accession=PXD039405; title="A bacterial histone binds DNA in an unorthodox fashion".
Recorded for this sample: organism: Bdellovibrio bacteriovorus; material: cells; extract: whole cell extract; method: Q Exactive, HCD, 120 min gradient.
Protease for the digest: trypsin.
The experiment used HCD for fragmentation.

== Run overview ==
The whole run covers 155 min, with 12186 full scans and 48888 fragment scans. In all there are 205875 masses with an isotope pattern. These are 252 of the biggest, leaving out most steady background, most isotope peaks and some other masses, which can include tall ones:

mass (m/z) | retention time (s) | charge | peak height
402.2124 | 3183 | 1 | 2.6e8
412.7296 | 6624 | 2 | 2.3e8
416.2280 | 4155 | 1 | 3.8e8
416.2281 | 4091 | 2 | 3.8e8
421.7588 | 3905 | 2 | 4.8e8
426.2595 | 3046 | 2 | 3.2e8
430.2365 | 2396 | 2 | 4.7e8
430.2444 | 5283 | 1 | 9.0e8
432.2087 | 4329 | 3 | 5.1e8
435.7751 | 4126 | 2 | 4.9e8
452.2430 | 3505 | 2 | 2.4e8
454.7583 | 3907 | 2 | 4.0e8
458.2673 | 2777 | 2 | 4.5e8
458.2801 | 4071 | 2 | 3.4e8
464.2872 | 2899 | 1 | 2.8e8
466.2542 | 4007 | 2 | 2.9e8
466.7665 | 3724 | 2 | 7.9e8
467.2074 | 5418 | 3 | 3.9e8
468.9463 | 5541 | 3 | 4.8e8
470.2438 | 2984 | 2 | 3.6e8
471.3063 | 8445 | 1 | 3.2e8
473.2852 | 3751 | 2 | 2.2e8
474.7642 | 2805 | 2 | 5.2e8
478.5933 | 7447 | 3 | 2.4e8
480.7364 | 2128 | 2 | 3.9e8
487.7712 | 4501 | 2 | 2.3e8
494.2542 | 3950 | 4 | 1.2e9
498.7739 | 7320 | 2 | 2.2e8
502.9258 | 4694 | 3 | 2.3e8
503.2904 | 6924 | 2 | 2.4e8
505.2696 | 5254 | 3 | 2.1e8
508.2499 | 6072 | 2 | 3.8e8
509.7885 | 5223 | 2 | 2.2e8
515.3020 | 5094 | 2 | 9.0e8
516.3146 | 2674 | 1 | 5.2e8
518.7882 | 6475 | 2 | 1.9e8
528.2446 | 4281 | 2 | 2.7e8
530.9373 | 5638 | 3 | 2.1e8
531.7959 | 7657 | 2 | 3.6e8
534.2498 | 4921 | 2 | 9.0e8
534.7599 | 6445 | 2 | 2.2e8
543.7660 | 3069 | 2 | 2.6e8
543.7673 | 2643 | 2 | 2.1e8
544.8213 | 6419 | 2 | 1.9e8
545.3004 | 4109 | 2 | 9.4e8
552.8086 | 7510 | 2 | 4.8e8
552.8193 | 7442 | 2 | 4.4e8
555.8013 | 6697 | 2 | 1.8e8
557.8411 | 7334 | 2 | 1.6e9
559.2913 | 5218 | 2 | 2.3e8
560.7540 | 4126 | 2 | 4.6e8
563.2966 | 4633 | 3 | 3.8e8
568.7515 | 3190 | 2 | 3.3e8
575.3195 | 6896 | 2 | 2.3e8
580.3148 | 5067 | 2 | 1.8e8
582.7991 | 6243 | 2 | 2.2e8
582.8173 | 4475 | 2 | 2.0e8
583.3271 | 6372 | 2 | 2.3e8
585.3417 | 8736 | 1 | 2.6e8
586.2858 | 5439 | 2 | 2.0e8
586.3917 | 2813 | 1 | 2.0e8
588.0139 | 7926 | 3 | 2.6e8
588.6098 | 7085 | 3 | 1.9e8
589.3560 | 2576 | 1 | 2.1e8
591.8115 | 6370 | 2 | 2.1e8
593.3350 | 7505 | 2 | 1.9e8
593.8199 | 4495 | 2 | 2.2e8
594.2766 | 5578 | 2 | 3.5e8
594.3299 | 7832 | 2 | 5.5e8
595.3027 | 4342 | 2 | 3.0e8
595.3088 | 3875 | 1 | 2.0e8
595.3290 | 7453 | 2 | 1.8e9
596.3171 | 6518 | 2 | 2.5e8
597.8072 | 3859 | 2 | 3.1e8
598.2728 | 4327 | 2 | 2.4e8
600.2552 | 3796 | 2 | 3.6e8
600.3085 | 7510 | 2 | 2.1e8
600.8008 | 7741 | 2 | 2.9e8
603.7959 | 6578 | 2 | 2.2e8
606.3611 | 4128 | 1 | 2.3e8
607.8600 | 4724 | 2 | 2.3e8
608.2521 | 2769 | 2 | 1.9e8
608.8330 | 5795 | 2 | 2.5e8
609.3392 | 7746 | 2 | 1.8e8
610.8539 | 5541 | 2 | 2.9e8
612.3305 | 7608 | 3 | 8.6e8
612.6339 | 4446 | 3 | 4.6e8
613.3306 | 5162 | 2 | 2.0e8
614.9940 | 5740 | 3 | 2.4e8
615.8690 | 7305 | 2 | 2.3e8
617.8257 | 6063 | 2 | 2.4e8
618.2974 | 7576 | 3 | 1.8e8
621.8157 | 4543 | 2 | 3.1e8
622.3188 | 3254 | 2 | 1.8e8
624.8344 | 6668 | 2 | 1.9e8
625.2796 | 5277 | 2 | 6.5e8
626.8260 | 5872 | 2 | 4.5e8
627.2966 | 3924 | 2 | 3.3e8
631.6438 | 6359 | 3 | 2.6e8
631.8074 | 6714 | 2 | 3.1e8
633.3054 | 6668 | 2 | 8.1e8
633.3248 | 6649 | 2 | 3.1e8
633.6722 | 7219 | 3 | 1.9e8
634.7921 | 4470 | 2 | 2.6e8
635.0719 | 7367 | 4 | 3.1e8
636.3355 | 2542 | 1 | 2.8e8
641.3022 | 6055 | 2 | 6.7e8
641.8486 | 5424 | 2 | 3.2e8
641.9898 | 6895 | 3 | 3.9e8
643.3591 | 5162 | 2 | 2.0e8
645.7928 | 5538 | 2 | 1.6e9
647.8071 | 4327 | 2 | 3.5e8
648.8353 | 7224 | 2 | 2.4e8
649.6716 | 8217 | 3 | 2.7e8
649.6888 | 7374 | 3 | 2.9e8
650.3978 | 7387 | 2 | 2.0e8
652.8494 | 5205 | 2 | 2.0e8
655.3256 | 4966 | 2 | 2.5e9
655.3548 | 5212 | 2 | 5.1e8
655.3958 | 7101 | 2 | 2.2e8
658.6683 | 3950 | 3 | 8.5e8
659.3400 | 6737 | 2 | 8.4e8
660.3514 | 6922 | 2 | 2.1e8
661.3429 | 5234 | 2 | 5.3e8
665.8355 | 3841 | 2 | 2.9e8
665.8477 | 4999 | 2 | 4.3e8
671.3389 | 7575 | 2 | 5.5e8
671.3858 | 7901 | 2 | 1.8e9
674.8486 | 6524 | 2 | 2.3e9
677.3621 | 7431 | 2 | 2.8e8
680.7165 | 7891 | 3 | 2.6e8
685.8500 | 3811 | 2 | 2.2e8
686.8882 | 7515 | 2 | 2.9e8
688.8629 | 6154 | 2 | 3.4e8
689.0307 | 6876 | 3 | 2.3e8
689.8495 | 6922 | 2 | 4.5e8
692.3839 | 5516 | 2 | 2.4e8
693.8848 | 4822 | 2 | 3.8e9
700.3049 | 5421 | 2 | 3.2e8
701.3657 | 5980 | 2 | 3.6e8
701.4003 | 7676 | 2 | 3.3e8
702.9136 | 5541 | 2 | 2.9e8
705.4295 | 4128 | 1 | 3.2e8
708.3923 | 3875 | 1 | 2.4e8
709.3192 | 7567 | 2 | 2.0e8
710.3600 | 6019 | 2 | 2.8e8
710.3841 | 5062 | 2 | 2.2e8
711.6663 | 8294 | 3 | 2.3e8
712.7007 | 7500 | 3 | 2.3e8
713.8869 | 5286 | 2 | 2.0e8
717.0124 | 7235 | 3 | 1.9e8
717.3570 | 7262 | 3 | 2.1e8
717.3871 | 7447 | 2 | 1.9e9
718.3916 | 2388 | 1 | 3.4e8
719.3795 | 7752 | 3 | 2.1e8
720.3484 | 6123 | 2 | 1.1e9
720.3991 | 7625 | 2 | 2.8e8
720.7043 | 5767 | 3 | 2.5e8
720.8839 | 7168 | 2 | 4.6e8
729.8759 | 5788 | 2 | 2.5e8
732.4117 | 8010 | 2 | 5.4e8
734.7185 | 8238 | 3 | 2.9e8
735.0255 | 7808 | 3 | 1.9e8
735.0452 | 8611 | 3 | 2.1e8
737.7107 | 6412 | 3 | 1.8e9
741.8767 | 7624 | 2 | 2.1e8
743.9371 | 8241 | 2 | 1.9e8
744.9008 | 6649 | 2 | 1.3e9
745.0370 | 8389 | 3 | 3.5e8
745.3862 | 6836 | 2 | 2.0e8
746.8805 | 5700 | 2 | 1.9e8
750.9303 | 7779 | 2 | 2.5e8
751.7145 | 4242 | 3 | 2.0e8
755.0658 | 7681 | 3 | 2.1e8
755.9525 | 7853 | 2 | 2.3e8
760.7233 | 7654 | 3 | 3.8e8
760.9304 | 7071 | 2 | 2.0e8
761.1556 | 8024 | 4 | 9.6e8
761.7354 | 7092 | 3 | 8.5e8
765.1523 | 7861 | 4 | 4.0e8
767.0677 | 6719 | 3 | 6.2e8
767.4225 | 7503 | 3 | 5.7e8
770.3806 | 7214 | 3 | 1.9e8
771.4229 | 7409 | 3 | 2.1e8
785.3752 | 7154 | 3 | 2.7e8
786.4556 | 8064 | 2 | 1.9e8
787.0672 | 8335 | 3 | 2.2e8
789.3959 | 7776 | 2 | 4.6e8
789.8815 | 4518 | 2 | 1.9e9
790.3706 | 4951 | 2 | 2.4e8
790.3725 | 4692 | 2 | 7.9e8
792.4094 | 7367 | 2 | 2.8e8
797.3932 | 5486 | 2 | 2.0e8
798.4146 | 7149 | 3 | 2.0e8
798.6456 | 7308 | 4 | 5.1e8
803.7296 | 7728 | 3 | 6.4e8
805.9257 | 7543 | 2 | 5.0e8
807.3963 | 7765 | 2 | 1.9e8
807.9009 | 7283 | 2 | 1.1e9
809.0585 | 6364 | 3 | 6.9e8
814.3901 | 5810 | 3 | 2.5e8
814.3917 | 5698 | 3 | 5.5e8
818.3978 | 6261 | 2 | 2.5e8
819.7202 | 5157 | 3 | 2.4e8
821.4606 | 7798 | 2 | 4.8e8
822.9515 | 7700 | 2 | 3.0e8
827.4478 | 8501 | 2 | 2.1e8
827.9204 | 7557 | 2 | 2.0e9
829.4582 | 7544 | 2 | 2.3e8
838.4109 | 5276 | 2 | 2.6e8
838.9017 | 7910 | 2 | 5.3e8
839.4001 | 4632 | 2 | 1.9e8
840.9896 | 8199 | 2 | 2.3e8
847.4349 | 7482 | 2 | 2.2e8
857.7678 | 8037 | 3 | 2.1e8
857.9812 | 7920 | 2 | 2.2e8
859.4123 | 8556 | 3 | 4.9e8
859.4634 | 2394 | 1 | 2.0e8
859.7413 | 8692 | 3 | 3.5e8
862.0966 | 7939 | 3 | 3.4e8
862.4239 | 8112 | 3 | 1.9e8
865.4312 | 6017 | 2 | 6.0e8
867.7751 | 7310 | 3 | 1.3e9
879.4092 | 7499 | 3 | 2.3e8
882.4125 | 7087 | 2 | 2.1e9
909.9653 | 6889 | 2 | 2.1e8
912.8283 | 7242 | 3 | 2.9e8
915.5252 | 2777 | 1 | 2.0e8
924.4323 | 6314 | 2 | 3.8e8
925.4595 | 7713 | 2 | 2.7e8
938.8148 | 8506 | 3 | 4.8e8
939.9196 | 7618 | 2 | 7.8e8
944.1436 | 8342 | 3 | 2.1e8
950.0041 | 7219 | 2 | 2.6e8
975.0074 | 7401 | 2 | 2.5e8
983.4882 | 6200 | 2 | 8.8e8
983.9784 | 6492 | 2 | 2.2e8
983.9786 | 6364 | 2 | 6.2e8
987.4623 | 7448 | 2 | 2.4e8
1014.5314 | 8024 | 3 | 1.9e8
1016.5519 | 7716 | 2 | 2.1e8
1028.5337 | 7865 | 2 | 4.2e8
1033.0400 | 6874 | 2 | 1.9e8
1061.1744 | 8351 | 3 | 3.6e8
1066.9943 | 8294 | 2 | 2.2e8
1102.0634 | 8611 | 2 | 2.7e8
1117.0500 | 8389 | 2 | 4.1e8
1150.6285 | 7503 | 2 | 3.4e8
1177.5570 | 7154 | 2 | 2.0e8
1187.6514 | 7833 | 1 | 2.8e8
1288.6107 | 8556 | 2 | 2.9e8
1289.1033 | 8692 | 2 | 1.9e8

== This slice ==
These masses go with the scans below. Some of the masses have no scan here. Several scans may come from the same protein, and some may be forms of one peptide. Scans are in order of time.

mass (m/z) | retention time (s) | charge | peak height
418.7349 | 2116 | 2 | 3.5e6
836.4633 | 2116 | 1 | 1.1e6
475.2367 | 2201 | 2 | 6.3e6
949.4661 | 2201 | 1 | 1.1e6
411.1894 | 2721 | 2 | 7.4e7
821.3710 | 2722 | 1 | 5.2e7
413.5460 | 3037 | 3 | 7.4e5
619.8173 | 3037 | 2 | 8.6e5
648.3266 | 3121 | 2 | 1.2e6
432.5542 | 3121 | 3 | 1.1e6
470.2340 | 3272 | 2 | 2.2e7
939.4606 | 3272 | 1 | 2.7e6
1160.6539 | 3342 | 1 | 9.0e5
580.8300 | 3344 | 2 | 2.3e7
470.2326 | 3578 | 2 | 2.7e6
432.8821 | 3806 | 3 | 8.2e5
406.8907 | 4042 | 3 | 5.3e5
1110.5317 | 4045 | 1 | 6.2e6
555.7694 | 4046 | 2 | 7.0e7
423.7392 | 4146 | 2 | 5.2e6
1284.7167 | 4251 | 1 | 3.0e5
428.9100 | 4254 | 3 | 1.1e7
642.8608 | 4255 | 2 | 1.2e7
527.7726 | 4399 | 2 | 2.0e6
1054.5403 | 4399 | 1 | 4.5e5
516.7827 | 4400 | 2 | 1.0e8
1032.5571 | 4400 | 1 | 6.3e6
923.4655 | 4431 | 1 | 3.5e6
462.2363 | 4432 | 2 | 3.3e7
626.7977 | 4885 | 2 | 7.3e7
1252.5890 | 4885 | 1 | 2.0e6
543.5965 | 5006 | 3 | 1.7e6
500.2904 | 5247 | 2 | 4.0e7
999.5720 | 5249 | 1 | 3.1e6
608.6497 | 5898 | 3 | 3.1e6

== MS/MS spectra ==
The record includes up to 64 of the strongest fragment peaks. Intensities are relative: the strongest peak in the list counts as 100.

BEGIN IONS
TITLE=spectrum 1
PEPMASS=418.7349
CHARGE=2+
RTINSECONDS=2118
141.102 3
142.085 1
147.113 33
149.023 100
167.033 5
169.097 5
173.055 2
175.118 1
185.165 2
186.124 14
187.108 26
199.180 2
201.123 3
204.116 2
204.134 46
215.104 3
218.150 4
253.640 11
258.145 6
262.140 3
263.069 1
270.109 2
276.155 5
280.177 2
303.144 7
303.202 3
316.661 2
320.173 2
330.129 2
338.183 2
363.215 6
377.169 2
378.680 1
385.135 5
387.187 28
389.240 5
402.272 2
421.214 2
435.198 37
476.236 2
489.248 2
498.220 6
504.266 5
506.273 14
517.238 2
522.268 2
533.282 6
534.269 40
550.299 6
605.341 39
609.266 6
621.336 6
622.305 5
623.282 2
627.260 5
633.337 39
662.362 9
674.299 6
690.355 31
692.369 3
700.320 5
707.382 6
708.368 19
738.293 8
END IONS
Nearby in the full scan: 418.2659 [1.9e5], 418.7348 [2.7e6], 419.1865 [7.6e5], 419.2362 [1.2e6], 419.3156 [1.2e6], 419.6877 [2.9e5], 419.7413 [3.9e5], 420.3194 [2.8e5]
Peptide call: YRDVVGK [99%]
From: OmpH protein (ompH, Q6MMX8)
What each peak is: y1 at 147.113 | y2-18 at 186.124 | y2-17 at 187.108 | y2 at 204.134 | internal DV at 215.104 | b2-17 at 303.144 | y3 at 303.202 | b2 at 320.173 | y4 at 402.272 | b3 at 435.198 | a4 at 506.273 | b4-17 at 517.238 | b4 at 534.269 | a5 at 605.341 | b5 at 633.337 | a6 at 662.362 | b6 at 690.355

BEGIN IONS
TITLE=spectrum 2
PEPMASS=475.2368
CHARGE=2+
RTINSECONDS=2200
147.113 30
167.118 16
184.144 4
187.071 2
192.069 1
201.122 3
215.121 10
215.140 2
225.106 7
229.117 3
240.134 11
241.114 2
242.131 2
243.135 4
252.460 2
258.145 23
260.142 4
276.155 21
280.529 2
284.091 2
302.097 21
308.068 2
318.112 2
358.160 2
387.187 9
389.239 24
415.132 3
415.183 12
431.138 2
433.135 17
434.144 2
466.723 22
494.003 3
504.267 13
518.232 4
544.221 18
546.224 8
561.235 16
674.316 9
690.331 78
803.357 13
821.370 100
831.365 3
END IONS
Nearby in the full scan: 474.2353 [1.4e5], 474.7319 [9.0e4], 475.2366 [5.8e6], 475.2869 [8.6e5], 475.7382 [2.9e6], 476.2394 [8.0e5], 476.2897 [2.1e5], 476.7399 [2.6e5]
Peptide call: KMGEDLEK [99%]
From: OmpH protein (ompH, Q6MMX8)
What each peak is: y1 at 147.113 | internal GE at 187.071 | internal DL-28 at 201.122 | internal LE-28 at 215.140 | internal DL at 229.117 | b2-18 at 242.131 | internal LE at 243.135 | y2-18 at 258.145 | b2 at 260.142 | y2 at 276.155 | internal GED at 302.097 | internal MGE at 318.112 | internal EDL at 358.160 | y3 at 389.239 | internal GEDL at 415.183 | internal MGED at 433.135 | precursor-17^2 at 466.723 | y4 at 504.267 | b5 at 561.235 | b6 at 674.316 | y6 at 690.331 | b7 at 803.357 | y7 at 821.370

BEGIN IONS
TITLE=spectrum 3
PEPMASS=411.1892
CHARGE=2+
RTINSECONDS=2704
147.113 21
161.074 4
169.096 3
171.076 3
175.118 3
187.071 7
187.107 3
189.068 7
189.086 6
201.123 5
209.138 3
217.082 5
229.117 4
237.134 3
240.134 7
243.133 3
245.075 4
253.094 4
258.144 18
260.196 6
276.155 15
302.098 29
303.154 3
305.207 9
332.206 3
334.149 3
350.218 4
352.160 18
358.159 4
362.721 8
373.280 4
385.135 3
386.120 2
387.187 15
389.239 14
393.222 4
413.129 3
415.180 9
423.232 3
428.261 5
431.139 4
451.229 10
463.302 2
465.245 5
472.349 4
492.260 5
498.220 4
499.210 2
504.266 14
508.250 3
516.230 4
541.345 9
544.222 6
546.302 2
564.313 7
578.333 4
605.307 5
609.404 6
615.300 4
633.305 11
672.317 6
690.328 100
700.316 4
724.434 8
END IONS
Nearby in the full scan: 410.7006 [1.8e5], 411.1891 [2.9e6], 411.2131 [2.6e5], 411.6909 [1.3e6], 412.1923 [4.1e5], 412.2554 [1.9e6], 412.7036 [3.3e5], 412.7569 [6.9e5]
Against scan 2, the neutral mass is about 128.10 Da lighter. Shared peaks include scan 2's y1, y2, y3, y4 and y6.
Peptide call: MGEDLEK [99%]
From: OmpH protein (ompH, Q6MMX8)
What each peak is: y1 at 147.113 | a2 at 161.074 | internal GE at 187.071 | b2 at 189.068 | internal DL-28 at 201.123 | internal ED-28 at 217.082 | internal DL at 229.117 | internal LE at 243.133 | internal ED at 245.075 | y2-18 at 258.144 | y2 at 276.155 | internal GED at 302.098 | internal EDL at 358.159 | y3 at 389.239 | internal GEDL at 415.180 | y4 at 504.266 | y5-18 at 615.300 | y5 at 633.305 | y6-18 at 672.317 | y6 at 690.328

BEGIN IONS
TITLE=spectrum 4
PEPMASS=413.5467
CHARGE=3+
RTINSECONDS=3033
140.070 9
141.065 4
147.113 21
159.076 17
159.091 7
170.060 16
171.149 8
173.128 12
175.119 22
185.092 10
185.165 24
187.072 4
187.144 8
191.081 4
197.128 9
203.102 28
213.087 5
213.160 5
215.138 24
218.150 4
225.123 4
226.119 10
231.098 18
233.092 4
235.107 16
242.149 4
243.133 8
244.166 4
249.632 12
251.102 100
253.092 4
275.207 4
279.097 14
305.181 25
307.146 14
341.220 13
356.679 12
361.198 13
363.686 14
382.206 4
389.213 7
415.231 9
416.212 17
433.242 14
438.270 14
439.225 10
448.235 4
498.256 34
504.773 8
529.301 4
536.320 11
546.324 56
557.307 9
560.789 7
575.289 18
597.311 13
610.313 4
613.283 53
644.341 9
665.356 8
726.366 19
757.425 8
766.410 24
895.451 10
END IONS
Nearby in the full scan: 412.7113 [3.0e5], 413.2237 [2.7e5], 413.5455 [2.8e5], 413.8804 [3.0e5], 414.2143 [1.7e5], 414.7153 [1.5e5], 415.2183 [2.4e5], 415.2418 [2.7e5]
Peptide call: TELETEFNKK [99%]
From: OmpH protein (ompH, Q6MMX8)
What each peak is: y1 at 147.113 | a2 at 203.102 | b2-18 at 213.087 | b2 at 231.098 | y2 at 275.207 | y7-18^2 at 439.225 | y7^2 at 448.235 | y8^2 at 504.773 | y4 at 536.320 | y5 at 665.356 | y6 at 766.410 | y7 at 895.451

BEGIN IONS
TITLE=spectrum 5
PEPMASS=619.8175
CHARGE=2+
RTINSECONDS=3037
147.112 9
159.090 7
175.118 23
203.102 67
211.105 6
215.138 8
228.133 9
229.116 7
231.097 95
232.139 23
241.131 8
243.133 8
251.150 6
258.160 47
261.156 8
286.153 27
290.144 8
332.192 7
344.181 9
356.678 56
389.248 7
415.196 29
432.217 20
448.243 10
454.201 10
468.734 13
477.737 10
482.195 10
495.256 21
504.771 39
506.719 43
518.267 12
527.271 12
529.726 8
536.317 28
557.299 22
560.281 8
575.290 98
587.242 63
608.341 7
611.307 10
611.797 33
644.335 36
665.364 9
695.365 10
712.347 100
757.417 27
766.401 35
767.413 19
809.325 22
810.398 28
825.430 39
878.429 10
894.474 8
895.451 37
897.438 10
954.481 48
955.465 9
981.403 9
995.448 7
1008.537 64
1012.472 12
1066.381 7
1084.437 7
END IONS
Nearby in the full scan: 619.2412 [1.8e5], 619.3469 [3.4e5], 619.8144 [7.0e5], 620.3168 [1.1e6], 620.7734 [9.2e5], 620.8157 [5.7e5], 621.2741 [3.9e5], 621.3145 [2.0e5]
Same neutral mass as scan 4, in a different charge state and at about the same time. Shared peaks include that scan's b2, y1, y4, y5, y6, y7 and y8^2.
Peptide call: TELETEFNKK [99%]
From: OmpH protein (ompH, Q6MMX8)
What each peak is: y1 at 147.112 | a2 at 203.102 | b2 at 231.097 | b3 at 344.181 | y3 at 389.248 | y8^2 at 504.771 | y4 at 536.317 | y9-18^2 at 560.281 | precursor-17^2 at 611.307 | y5 at 665.364 | y6 at 766.401 | y7-17 at 878.429 | y7 at 895.451 | y8 at 1008.537
Looks chimeric with: INNSDSLYANK [z=2] - b2 at 228.133 | y2 at 261.156 | y3 at 332.192 | y4 at 495.256 | y5 at 608.341 | y7 at 810.398

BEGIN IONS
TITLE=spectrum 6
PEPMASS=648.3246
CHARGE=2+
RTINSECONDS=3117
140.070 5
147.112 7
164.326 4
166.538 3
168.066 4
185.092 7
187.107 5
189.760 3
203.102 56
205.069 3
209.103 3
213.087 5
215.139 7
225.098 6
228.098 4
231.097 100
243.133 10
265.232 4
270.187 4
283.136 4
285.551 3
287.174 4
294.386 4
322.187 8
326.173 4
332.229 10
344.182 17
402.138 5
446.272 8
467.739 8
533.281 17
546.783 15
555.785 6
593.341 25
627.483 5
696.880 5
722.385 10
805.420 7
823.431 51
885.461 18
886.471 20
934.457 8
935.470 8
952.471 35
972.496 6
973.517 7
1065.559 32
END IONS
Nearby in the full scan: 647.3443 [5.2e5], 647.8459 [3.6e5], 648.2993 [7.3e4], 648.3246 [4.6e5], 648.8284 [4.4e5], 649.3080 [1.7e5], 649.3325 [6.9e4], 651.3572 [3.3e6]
Relative to scan 5, this peptide measures about 57.01 Da heavier. Recurring here: that scan's b2, b3 and y1. Moved by the same mass: that scan's y3 to 446.272, y4 to 593.341, y5 to 722.385, y6 to 823.431, y7 to 952.471.
Peptide call: TELETEFNK(cam)K [85%]
From: OmpH protein (ompH, Q6MMX8)
What each peak is: y1 at 147.112 | a2 at 203.102 | b2-18 at 213.087 | internal EL-28 at 215.139 | b2 at 231.097 | internal EL at 243.133 | b3-18 at 326.173 | y2 at 332.229 | b3 at 344.182 | y3 at 446.272 | y7-18^2 at 467.739 | y8^2 at 533.281 | y4 at 593.341 | y5 at 722.385 | y6-18 at 805.420 | y6 at 823.431 | y7-18 at 934.457 | y7 at 952.471 | y8 at 1065.559

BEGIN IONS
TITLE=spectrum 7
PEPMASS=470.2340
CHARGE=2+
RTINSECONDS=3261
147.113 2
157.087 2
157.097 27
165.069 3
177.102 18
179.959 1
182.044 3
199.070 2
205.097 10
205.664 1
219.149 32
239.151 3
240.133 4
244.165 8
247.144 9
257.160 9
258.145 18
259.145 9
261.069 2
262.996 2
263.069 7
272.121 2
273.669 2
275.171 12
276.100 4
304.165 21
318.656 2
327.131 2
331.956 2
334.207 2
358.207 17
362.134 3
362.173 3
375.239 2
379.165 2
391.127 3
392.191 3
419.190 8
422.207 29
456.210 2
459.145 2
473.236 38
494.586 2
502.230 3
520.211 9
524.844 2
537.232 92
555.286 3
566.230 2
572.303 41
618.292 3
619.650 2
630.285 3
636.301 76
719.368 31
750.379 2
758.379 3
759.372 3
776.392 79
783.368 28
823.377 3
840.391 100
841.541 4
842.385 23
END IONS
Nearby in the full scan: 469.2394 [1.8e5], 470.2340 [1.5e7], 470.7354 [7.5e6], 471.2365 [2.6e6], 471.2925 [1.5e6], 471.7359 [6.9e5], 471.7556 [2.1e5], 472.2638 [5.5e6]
Peptide call: VGFVDM(ox)QK [99%]
From: OmpH protein (ompH, Q6MMX8)
What each peak is: y1 at 147.113 | b2 at 157.097 | internal GF-28 at 177.102 | internal GF at 205.097 | internal FV-28 at 219.149 | internal FV at 247.144 | y2-18 at 257.160 | y2-17 at 258.145 | internal DM(ox) at 263.069 | y2 at 275.171 | internal M(ox)Q at 276.100 | b3 at 304.165 | y5^2 at 318.656 | y3-64 at 358.207 | internal FVD at 362.173 | internal DM(ox)Q at 391.127 | y6^2 at 392.191 | internal GFVD at 419.190 | y3 at 422.207 | y4-64 at 473.236 | y4-17 at 520.211 | y4 at 537.232 | y5-64 at 572.303 | y5-18 at 618.292 | y5 at 636.301 | y6-64 at 719.368 | y7-64 at 776.392 | y6 at 783.368 | y7 at 840.391

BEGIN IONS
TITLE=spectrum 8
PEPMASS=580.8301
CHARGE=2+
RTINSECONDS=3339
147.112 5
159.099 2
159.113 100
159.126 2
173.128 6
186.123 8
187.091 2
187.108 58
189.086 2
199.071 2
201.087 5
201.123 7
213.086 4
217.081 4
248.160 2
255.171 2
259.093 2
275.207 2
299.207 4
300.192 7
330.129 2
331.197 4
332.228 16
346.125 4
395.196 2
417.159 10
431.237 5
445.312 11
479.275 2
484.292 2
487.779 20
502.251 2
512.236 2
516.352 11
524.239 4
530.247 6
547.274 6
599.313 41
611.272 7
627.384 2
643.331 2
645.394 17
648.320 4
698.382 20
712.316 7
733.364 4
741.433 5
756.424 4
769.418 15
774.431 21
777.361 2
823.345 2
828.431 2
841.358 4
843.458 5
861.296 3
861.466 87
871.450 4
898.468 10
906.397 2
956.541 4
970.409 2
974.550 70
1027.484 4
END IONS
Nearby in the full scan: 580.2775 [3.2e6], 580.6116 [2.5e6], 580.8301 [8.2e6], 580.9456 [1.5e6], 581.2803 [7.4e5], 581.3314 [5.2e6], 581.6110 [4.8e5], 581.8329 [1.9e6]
Peptide call: SVLSEEALGKK [99%]
From: OmpH protein (ompH, Q6MMX8)
What each peak is: y1 at 147.112 | a2 at 159.113 | internal LS-28 at 173.128 | internal GK at 186.123 | b2 at 187.108 | internal SE-28 at 189.086 | internal SE-18 at 199.071 | internal EA at 201.087 | internal LS at 201.123 | internal SE at 217.081 | internal EE at 259.093 | y2 at 275.207 | internal LGK at 299.207 | b3 at 300.192 | internal EEA at 330.129 | y3 at 332.228 | internal SEE at 346.125 | internal SEEA at 417.159 | y8^2 at 431.237 | y4 at 445.312 | y9^2 at 487.779 | y5 at 516.352 | y6-18 at 627.384 | y6 at 645.394 | y7-18 at 756.424 | y7 at 774.431 | y8-18 at 843.458 | y8 at 861.466 | y9-18 at 956.541 | y9 at 974.550

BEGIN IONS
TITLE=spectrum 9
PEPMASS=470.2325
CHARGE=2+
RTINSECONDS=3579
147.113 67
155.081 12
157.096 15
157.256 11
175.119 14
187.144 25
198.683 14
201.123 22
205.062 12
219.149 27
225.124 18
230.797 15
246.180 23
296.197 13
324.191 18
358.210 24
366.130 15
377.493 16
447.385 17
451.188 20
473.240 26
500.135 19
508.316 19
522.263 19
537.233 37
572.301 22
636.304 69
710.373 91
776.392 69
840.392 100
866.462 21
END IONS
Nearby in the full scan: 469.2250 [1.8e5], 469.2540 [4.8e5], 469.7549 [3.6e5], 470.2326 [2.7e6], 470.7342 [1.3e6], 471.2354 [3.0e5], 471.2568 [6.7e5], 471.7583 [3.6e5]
The same precursor as scan 7, but 5 min later. Shared peaks include that scan's b2, y1, y4, y5 and y7.
Peptide call: VGFVDM(ox)QK [98%]
From: OmpH protein (ompH, Q6MMX8)
What each peak is: y1 at 147.113 | b2 at 157.096 | y3-64 at 358.210 | y4 at 537.233 | y5-64 at 572.301 | y5 at 636.304 | y7-64 at 776.392 | y7 at 840.392

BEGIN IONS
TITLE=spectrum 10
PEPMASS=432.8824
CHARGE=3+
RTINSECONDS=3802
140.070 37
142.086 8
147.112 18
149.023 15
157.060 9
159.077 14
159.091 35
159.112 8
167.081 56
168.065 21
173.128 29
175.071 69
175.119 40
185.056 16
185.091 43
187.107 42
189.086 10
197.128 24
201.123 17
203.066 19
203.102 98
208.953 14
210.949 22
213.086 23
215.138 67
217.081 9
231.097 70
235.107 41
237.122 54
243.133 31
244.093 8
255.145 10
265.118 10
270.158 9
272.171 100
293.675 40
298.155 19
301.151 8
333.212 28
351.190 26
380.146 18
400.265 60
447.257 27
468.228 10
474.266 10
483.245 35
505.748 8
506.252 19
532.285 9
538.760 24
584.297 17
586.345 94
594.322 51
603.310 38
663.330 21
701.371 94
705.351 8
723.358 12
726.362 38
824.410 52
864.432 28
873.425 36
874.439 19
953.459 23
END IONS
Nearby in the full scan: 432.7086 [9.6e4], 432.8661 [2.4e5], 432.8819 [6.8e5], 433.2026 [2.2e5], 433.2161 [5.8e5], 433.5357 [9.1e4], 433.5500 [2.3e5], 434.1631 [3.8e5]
Relative to scan 6, this peptide measures about 0.99 Da heavier. Shared peaks include that scan's b2 and y1. Shifted by that mass: scan 6's y2 to 333.212, y3 to 447.257, y4 to 594.322, y6 to 824.410, y7 to 953.459.
Peptide call: TELETEFNK(cm)K [70%]
From: OmpH protein (ompH, Q6MMX8), if the peptide is right
What each peak is: y1 at 147.112 | a2 at 203.102 | b2-18 at 213.086 | b2 at 231.097 | y2 at 333.212 | y3 at 447.257 | y7-18^2 at 468.228 | y4 at 594.322 | y5-18 at 705.351 | y5 at 723.358 | y6 at 824.410 | y7 at 953.459

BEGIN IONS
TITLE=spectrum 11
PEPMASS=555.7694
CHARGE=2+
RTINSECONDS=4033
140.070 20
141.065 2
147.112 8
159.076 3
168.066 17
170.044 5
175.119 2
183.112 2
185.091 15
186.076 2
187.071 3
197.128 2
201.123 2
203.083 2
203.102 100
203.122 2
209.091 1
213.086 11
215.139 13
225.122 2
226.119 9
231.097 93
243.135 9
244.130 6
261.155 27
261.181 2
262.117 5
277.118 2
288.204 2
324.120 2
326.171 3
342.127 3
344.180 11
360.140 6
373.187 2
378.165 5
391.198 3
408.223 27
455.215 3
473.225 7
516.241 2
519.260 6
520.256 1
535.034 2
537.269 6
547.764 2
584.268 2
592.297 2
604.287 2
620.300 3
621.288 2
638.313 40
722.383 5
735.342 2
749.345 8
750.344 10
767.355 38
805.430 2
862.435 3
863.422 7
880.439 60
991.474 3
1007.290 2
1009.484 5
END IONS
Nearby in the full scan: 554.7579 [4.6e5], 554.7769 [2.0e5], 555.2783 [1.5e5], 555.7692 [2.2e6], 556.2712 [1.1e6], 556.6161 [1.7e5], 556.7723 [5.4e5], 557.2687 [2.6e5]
Compared with scan 4, this peptide measures about 128.09 Da lighter. The peaks in common include that scan's b2 and y1. Shifted by that mass: that scan's y4 to 408.223 (y3 here), y5 to 537.269 (y4 here), y6 to 638.313 (y5 here), y7 to 767.355 (y6 here).
Peptide call: TELETEFNK [99%]
From: OmpH protein (ompH, Q6MMX8)
What each peak is: y1 at 147.112 | a2 at 203.102 | b2-18 at 213.086 | internal EL-28 at 215.139 | internal EL-18 at 225.122 | b2 at 231.097 | internal EL at 243.135 | y2-17 at 244.130 | y2 at 261.155 | internal FN at 262.117 | internal EF at 277.118 | b3-18 at 326.171 | internal ETE-18 at 342.127 | b3 at 344.180 | internal ETE at 360.140 | internal TEF at 378.165 | y3-17 at 391.198 | y3 at 408.223 | b4-18 at 455.215 | b4 at 473.225 | y4-18 at 519.260 | y4 at 537.269 | y5-18 at 620.300 | y5-17 at 621.288 | y5 at 638.313 | y6-18 at 749.345 | y6 at 767.355 | y7-18 at 862.435 | y7 at 880.439 | y8-18 at 991.474 | y8 at 1009.484

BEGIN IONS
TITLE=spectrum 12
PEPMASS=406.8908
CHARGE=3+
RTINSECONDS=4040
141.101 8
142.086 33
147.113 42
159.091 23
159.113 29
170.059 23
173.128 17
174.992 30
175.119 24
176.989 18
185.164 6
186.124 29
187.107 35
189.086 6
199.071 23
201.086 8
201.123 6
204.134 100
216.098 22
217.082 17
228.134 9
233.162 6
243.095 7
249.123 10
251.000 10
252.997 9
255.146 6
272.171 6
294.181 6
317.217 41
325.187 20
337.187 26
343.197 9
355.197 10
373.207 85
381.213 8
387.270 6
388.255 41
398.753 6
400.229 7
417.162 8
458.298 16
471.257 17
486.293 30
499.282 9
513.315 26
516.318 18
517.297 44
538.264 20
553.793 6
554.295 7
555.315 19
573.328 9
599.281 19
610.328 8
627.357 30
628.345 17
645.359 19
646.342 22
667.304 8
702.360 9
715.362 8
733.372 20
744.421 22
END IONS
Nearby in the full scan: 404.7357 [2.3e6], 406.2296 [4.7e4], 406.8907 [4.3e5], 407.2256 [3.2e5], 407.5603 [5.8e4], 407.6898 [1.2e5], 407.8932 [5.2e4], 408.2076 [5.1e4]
Peptide call: K(cm)SVLSEEALGK [75%]
From: OmpH protein (ompH, Q6MMX8), if the peptide is right
What each peak is: y1 at 147.113 | y3^2 at 159.113 | internal LS-28 at 173.128 | y2-18 at 186.124 | b3^2 at 187.107 | internal SE-28 at 189.086 | internal SE-18 at 199.071 | internal EA at 201.086 | internal LS at 201.123 | y2 at 204.134 | internal SE at 217.082 | y3 at 317.217 | b3-18 at 355.197 | b3 at 373.207 | y4 at 388.255 | internal SEEA at 417.162 | a4 at 458.298 | b4 at 486.293 | y5-18 at 499.282 | y5 at 517.297 | b5-18 at 555.315 | b5 at 573.328 | y6 at 646.342 | b6 at 702.360 | y7-18 at 715.362 | y7 at 733.372

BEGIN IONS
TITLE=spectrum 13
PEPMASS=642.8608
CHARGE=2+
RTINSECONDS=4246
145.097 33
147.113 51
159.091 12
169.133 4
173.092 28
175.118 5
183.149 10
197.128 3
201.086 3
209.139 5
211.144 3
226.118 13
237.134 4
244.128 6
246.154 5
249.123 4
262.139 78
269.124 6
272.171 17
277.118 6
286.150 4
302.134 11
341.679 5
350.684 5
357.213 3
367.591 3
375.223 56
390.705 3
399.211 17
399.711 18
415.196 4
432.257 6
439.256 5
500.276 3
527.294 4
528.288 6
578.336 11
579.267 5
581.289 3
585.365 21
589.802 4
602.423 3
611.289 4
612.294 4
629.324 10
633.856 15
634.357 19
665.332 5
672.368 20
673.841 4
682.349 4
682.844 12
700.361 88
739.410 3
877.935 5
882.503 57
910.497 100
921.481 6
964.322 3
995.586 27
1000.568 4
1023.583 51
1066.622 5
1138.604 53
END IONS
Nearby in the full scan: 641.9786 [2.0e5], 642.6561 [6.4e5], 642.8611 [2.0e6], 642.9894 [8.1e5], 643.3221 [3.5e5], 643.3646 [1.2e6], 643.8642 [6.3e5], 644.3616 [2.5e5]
Peptide call: ERELTAPILDK [99%]
From: OmpH protein (ompH, Q6MMX8)
What each peak is: internal TA-28 at 145.097 | y1 at 147.113 | internal TA at 173.092 | internal PI-28 at 183.149 | internal PI at 211.144 | y2-18 at 244.128 | y2 at 262.139 | b2-17 at 269.124 | b2 at 286.150 | b6-18^2 at 341.679 | b6^2 at 350.684 | y3-18 at 357.213 | y3 at 375.223 | b7^2 at 399.211 | b7^2 13C at 399.711 | b3 at 415.196 | internal PILD at 439.256 | y10^2 at 578.336 | y5 at 585.365 | b5-17 at 612.294 | b5 at 629.324 | precursor-18^2 at 633.856 | precursor-18^2 13C at 634.357 | a6 at 672.368 | b6-18 at 682.349 | b6 at 700.361 | a8 at 882.503 | b8 at 910.497 | a9 at 995.586 | b9 at 1023.583 | b10 at 1138.604

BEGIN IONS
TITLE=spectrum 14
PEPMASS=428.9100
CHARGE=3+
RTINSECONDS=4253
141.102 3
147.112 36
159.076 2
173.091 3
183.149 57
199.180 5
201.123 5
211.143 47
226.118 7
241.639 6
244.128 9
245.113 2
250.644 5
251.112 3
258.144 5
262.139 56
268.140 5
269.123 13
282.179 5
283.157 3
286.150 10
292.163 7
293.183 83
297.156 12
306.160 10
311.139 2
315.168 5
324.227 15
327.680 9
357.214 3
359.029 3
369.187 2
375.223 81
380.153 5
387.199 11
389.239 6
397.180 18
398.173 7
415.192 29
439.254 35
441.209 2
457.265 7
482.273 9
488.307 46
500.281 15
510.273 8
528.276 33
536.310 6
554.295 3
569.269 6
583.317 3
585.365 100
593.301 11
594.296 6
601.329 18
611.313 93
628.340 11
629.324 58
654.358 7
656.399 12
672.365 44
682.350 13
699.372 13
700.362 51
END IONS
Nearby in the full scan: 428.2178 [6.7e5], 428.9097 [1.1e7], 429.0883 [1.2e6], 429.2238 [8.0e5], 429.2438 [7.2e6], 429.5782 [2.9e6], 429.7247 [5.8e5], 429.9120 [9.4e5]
Same neutral mass as scan 13, at another charge and at about the same time. Recurring here: scan 13's b2, b3, b5, b6, y1, y2, y3 and y5.
Peptide call: ERELTAPILDK [99%]
From: OmpH protein (ompH, Q6MMX8)
What each peak is: y1 at 147.112 | internal TA at 173.091 | internal PI-28 at 183.149 | internal PI at 211.143 | y2-18 at 244.128 | y2-17 at 245.113 | y2 at 262.139 | b2-18 at 268.140 | b2-17 at 269.123 | internal API at 282.179 | b2 at 286.150 | y5^2 at 293.183 | b5-18^2 at 306.160 | b5^2 at 315.168 | internal PIL at 324.227 | y3-18 at 357.214 | y3 at 375.223 | a3 at 387.199 | b3-18 at 397.180 | b3 at 415.192 | internal PILD at 439.254 | y4 at 488.307 | a4 at 500.281 | b4 at 528.276 | y5 at 585.365 | a5 at 601.329 | b5-18 at 611.313 | b5 at 629.324 | y6 at 656.399 | a6 at 672.365 | b6-18 at 682.350 | b6 at 700.362

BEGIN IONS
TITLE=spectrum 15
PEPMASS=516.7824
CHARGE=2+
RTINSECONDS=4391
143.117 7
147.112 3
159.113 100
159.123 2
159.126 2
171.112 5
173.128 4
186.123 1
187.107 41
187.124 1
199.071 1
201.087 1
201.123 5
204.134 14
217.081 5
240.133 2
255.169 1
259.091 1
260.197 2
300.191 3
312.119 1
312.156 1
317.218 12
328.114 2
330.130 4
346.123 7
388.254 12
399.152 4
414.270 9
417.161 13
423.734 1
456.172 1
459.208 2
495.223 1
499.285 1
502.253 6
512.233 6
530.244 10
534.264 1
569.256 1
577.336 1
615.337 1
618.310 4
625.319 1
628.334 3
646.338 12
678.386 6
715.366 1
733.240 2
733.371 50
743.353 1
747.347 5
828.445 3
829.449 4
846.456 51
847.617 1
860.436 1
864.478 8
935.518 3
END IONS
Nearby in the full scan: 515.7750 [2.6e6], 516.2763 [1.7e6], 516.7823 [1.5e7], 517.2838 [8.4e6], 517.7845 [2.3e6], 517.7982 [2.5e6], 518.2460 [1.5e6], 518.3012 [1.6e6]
Against scan 8, this peptide measures about 128.10 Da lighter. Shared peaks include that scan's b2, b3 and y1. Moved by the same mass: that scan's y3 to 204.134 (y2 here), y4 to 317.218 (y3 here), y5 to 388.254 (y4 here), y7 to 646.338 (y6 here), y8 to 733.371 (y7 here).
Peptide call: SVLSEEALGK [99%]
From: OmpH protein (ompH, Q6MMX8)
What each peak is: internal LG-28 at 143.117 | y1 at 147.112 | a2 at 159.113 | internal LG at 171.112 | internal LS-28 at 173.128 | y2-18 at 186.123 | b2 at 187.107 | internal SE-18 at 199.071 | internal EA at 201.087 | internal LS at 201.123 | y2 at 204.134 | internal SE at 217.081 | internal EE at 259.091 | b3 at 300.191 | internal EEA-18 at 312.119 | y3 at 317.218 | internal SEE-18 at 328.114 | internal EEA at 330.130 | internal SEE at 346.123 | y4 at 388.254 | internal SEEA at 417.161 | y8^2 at 423.734 | internal LSEE at 459.208 | y5-18 at 499.285 | y6-18 at 628.334 | y6 at 646.338 | y7-18 at 715.366 | y7 at 733.371 | y8-18 at 828.445 | y8 at 846.456

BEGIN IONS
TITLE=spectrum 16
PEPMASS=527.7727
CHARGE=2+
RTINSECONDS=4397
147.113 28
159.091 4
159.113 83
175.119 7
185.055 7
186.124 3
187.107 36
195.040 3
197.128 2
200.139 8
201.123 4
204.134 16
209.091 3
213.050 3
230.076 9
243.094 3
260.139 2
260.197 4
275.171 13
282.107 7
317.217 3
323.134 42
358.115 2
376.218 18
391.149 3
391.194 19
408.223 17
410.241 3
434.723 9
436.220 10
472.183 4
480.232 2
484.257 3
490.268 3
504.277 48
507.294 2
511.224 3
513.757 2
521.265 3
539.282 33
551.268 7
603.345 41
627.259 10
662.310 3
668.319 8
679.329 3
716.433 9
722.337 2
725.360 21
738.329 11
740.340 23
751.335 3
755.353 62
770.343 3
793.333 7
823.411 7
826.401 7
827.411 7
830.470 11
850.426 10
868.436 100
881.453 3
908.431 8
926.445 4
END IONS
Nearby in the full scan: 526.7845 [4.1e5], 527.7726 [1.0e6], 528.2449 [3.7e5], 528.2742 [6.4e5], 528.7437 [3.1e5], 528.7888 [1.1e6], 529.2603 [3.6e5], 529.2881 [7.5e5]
Compared with scan 15, this peptide measures about 21.98 Da heavier. Recurring here: that scan's b2, y1, y2 and y3. Shifted by that mass, divided by the ion's charge: scan 15's y6 to 668.319, y7 to 755.353, y8 to 868.436, y8^2 to 434.723.
Peptide call: SVLSEEALGK with a sodium ion in place of a proton (+21.982 Da); the site is not settled [90%]
From: OmpH protein (ompH, Q6MMX8)
What each peak is: y1 at 147.113 | a2 at 159.113 | y2-18 at 186.124 | b2 at 187.107 | internal LS at 201.123 | y2 at 204.134 | y3 at 317.217 | y8^2 at 434.723 | y9^2 at 484.257 | y5-18 at 521.265 | y5 at 539.282 | y6 at 668.319 | b7 at 738.329 | y7 at 755.353 | y8-18 at 850.426 | y8 at 868.436 | b9 at 908.431

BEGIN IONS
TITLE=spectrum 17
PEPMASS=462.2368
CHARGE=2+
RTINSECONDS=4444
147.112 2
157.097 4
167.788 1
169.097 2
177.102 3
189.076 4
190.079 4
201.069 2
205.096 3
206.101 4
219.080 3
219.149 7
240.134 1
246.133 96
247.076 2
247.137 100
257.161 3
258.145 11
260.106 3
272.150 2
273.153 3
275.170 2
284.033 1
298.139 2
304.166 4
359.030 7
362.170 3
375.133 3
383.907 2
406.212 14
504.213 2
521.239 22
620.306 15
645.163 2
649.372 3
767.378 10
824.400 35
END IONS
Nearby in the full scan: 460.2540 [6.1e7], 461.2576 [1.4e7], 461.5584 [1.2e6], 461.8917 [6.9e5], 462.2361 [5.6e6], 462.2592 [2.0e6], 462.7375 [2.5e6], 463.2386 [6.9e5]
Compared with scan 9, this peptide measures about 15.99 Da lighter. Recurring here: scan 9's b2 and y1. Shifted by that mass: that scan's y4 to 521.239, y5 to 620.306, y7 to 824.400.
Peptide call: VGFVDMQK [99%]
From: OmpH protein (ompH, Q6MMX8)
What each peak is: y1 at 147.112 | b2 at 157.097 | y2-18 at 257.161 | y2-17 at 258.145 | y2 at 275.170 | b3 at 304.166 | internal FVD at 362.170 | internal DMQ at 375.133 | y3 at 406.212 | y4-17 at 504.213 | y4 at 521.239 | y5 at 620.306 | y6 at 767.378 | y7 at 824.400

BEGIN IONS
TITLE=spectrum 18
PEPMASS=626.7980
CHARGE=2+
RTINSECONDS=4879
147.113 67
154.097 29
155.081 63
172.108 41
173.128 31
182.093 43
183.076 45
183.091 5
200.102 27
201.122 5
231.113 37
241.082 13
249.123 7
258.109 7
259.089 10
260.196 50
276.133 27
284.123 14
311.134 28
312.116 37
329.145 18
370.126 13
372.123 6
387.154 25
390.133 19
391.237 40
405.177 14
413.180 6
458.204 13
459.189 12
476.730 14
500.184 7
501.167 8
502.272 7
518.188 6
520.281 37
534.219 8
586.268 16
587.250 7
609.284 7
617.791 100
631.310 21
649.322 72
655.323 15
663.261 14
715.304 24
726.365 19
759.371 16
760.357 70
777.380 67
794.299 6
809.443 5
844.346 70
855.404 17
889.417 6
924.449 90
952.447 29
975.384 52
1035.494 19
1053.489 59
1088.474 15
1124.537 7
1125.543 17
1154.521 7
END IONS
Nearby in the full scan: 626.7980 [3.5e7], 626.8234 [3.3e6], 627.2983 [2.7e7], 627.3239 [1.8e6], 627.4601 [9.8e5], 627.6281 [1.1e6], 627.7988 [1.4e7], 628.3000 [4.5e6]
Peptide call: QAEFQEEMLK [99%]
From: OmpH protein (ompH, Q6MMX8)
What each peak is: y1 at 147.113 | a2 at 172.108 | b2-18 at 182.093 | b2-17 at 183.076 | b2 at 200.102 | internal QE at 258.109 | y2 at 260.196 | internal FQ at 276.133 | b3-18 at 311.134 | b3-17 at 312.116 | b3 at 329.145 | internal EEM-18 at 372.123 | internal QEE at 387.154 | internal EEM at 390.133 | y3 at 391.237 | internal EFQ at 405.177 | b4-18 at 458.204 | b4-17 at 459.189 | y4-18 at 502.272 | internal QEEM at 518.188 | y4 at 520.281 | internal EFQE at 534.219 | b5-17 at 587.250 | precursor-18^2 at 617.791 | y5-18 at 631.310 | y5 at 649.322 | b6-18 at 715.304 | y6-18 at 759.371 | y6-17 at 760.357 | y6 at 777.380 | b7-18 at 844.346 | y7 at 924.449 | b8-18 at 975.384 | y8 at 1053.489 | b9-18 at 1088.474 | y9 at 1124.537

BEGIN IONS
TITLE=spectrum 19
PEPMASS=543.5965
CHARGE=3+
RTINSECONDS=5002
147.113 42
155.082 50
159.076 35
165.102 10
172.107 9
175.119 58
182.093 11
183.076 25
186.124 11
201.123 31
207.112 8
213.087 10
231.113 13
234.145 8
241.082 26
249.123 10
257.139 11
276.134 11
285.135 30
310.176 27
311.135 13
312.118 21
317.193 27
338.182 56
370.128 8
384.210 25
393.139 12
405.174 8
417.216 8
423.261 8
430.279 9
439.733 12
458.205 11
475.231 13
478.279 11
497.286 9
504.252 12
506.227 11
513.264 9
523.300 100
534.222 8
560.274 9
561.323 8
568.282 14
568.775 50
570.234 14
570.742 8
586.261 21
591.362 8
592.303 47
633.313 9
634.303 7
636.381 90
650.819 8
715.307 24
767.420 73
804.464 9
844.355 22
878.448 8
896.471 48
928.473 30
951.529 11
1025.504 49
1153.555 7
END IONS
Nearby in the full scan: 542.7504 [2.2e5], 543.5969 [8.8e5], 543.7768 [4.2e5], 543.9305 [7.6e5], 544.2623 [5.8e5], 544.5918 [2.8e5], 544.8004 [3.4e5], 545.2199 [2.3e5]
Against scan 18, the neutral mass is about 376.19 Da heavier. Shifted by that mass: that scan's y1 to 523.300 (y3 here), y2 to 636.381 (y4 here), y3 to 767.420 (y5 here), y4 to 896.471 (y6 here), y5 to 1025.504 (y7 here).
Peptide call: QAEFQEEMLK(cam)YR [90%]
From: OmpH protein (ompH, Q6MMX8)
What each peak is: a2 at 172.107 | y1 at 175.119 | b2-18 at 182.093 | b2-17 at 183.076 | internal FQ at 276.134 | y4-17^2 at 310.176 | b3-18 at 311.135 | b3-17 at 312.118 | y2 at 338.182 | y5^2 at 384.210 | internal EFQ at 405.174 | y6-18^2 at 439.733 | b4-18 at 458.205 | y7-18^2 at 504.252 | y7^2 at 513.264 | y3 at 523.300 | internal EFQE at 534.222 | y8-18^2 at 568.282 | y8-17^2 at 568.775 | b5-18 at 586.261 | y4 at 636.381 | y9^2 at 650.819 | b6-18 at 715.307 | y5 at 767.420 | b7-18 at 844.355 | y6-18 at 878.448 | y6 at 896.471 | y7 at 1025.504 | y8 at 1153.555

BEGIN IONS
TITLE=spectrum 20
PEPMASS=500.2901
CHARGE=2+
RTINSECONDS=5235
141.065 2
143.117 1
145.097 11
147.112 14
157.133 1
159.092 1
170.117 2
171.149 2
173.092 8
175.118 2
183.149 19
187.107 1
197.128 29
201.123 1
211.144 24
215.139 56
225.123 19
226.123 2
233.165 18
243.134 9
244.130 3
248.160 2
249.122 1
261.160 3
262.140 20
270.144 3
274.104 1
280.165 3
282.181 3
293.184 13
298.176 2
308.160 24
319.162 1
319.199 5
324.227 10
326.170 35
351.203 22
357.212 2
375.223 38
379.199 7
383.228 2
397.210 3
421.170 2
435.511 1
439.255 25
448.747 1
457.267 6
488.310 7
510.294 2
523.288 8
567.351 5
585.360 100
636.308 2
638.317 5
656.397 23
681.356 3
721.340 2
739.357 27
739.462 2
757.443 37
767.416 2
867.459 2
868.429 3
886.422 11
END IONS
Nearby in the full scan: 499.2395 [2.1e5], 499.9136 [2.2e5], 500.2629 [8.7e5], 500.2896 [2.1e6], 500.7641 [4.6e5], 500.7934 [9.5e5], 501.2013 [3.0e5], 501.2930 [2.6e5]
Compared with scan 13, the neutral mass is about 285.14 Da lighter. Shared peaks include scan 13's y1, y2, y3 and y5.
Peptide call: ELTAPILDK [99%]
From: OmpH protein (ompH, Q6MMX8)
What each peak is: internal TA-28 at 145.097 | y1 at 147.112 | internal TA at 173.092 | internal PI-28 at 183.149 | internal PI at 211.144 | a2 at 215.139 | b2-18 at 225.123 | b2 at 243.134 | y2-18 at 244.130 | y2 at 262.140 | internal TAP at 270.144 | internal API at 282.181 | y5^2 at 293.184 | internal PIL at 324.227 | b3-18 at 326.170 | y3-18 at 357.212 | y3 at 375.223 | internal LTAP at 383.228 | b4-18 at 397.210 | internal PILD at 439.255 | y4 at 488.310 | y5-18 at 567.351 | y5 at 585.360 | y6 at 656.397 | y7 at 757.443

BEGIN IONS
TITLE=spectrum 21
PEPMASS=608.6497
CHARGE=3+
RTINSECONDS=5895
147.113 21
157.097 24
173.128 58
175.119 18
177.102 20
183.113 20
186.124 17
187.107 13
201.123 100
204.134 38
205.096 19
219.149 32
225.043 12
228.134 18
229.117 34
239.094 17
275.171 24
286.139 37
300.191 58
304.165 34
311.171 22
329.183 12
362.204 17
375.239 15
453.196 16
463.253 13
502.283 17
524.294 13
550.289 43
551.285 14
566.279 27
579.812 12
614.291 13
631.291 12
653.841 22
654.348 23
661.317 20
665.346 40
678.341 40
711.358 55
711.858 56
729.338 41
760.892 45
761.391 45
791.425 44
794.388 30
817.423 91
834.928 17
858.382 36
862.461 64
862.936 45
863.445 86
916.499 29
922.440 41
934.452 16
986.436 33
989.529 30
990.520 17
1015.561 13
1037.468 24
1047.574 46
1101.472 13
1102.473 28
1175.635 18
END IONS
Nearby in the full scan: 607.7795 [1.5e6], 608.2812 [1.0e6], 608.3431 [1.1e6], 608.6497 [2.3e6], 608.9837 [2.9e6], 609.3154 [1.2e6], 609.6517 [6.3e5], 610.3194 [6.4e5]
Compared with scan 17, the neutral mass is about 900.47 Da heavier. The peaks in common include that scan's b2, b3 and y1. Shifted by that mass: that scan's y2 to 1175.635 (y11 here).
Peptide call: VGFVDMQK(cam)AIQSTSAGK [90%]
From: OmpH protein (ompH, Q6MMX8)
What each peak is: y1 at 147.113 | b2 at 157.097 | y2-18 at 186.124 | y2-17 at 187.107 | y2 at 204.134 | y3 at 275.171 | b3 at 304.165 | internal IQS-18 at 311.171 | internal IQS at 329.183 | y4 at 362.204 | y5 at 463.253 | y10^2 at 524.294 | y6 at 550.289 | y11-17^2 at 579.812 | b6-18 at 631.291 | y12^2 at 653.841 | y12^2 13C at 654.348 | y7-17 at 661.317 | y7 at 678.341 | y13^2 at 711.358 | y13^2 13C at 711.858 | y14^2 at 760.892 | y14^2 13C at 761.391 | y8 at 791.425 | y9 at 862.461 | y16^2 at 862.936 | y16^2 13C at 863.445 | y10 at 1047.574 | y11 at 1175.635

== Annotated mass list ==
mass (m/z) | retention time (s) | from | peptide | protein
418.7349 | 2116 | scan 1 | YRDVVGK | ompH
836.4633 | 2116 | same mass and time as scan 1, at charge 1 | YRDVVGK | ompH
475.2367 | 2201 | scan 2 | KMGEDLEK | ompH
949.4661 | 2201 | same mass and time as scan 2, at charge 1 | KMGEDLEK | ompH
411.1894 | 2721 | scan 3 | MGEDLEK | ompH
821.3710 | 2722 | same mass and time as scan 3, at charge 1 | MGEDLEK | ompH
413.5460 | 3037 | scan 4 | TELETEFNKK | ompH
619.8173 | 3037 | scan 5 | TELETEFNKK | ompH
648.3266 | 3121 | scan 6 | TELETEFNK(cam)K | ompH
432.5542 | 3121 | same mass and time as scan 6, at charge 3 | TELETEFNK(cam)K | ompH
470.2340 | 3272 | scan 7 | VGFVDM(ox)QK | ompH
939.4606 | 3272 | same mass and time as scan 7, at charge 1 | VGFVDM(ox)QK | ompH
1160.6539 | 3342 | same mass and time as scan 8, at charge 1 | SVLSEEALGKK | ompH
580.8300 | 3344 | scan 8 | SVLSEEALGKK | ompH
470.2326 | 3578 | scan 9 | VGFVDM(ox)QK | ompH
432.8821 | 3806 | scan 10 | TELETEFNK(cm)K (uncertain) | ompH, if the peptide is right
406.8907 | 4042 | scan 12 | K(cm)SVLSEEALGK (uncertain) | ompH, if the peptide is right
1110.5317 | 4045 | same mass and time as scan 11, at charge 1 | TELETEFNK | ompH
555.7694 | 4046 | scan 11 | TELETEFNK | ompH
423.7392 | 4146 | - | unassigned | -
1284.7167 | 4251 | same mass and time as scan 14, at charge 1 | ERELTAPILDK | ompH
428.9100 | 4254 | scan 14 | ERELTAPILDK | ompH
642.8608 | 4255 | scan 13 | ERELTAPILDK | ompH
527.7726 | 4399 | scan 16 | SVLSEEALGK + a sodium ion in place of a proton (+21.982 Da) (site open) | ompH
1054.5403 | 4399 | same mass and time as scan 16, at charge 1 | SVLSEEALGK, carrying a sodium ion in place of a proton (+21.982 Da) at an undetermined site | ompH
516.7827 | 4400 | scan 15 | SVLSEEALGK | ompH
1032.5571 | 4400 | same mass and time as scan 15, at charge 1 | SVLSEEALGK | ompH
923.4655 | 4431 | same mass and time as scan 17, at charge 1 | VGFVDMQK | ompH
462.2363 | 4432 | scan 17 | VGFVDMQK | ompH
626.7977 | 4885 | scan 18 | QAEFQEEMLK | ompH
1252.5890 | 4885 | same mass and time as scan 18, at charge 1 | QAEFQEEMLK | ompH
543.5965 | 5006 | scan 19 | QAEFQEEMLK(cam)YR | ompH
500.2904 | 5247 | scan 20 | ELTAPILDK | ompH
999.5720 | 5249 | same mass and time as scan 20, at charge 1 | ELTAPILDK | ompH
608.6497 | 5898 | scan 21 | VGFVDMQK(cam)AIQSTSAGK | ompH

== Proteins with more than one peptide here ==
- Scans 1, 2, 3, 4, 5, 6, 7, 8, 9, 11, 13, 14, 15, 16, 17, 18, 19, 20 and 21: 13 peptides of OmpH protein (ompH, Q6MMX8). These scans cover residues 23-39, 43-52, 65-72, 75-102 and 111-121 of its 166 residues. Scans 10 and 12 may belong here too.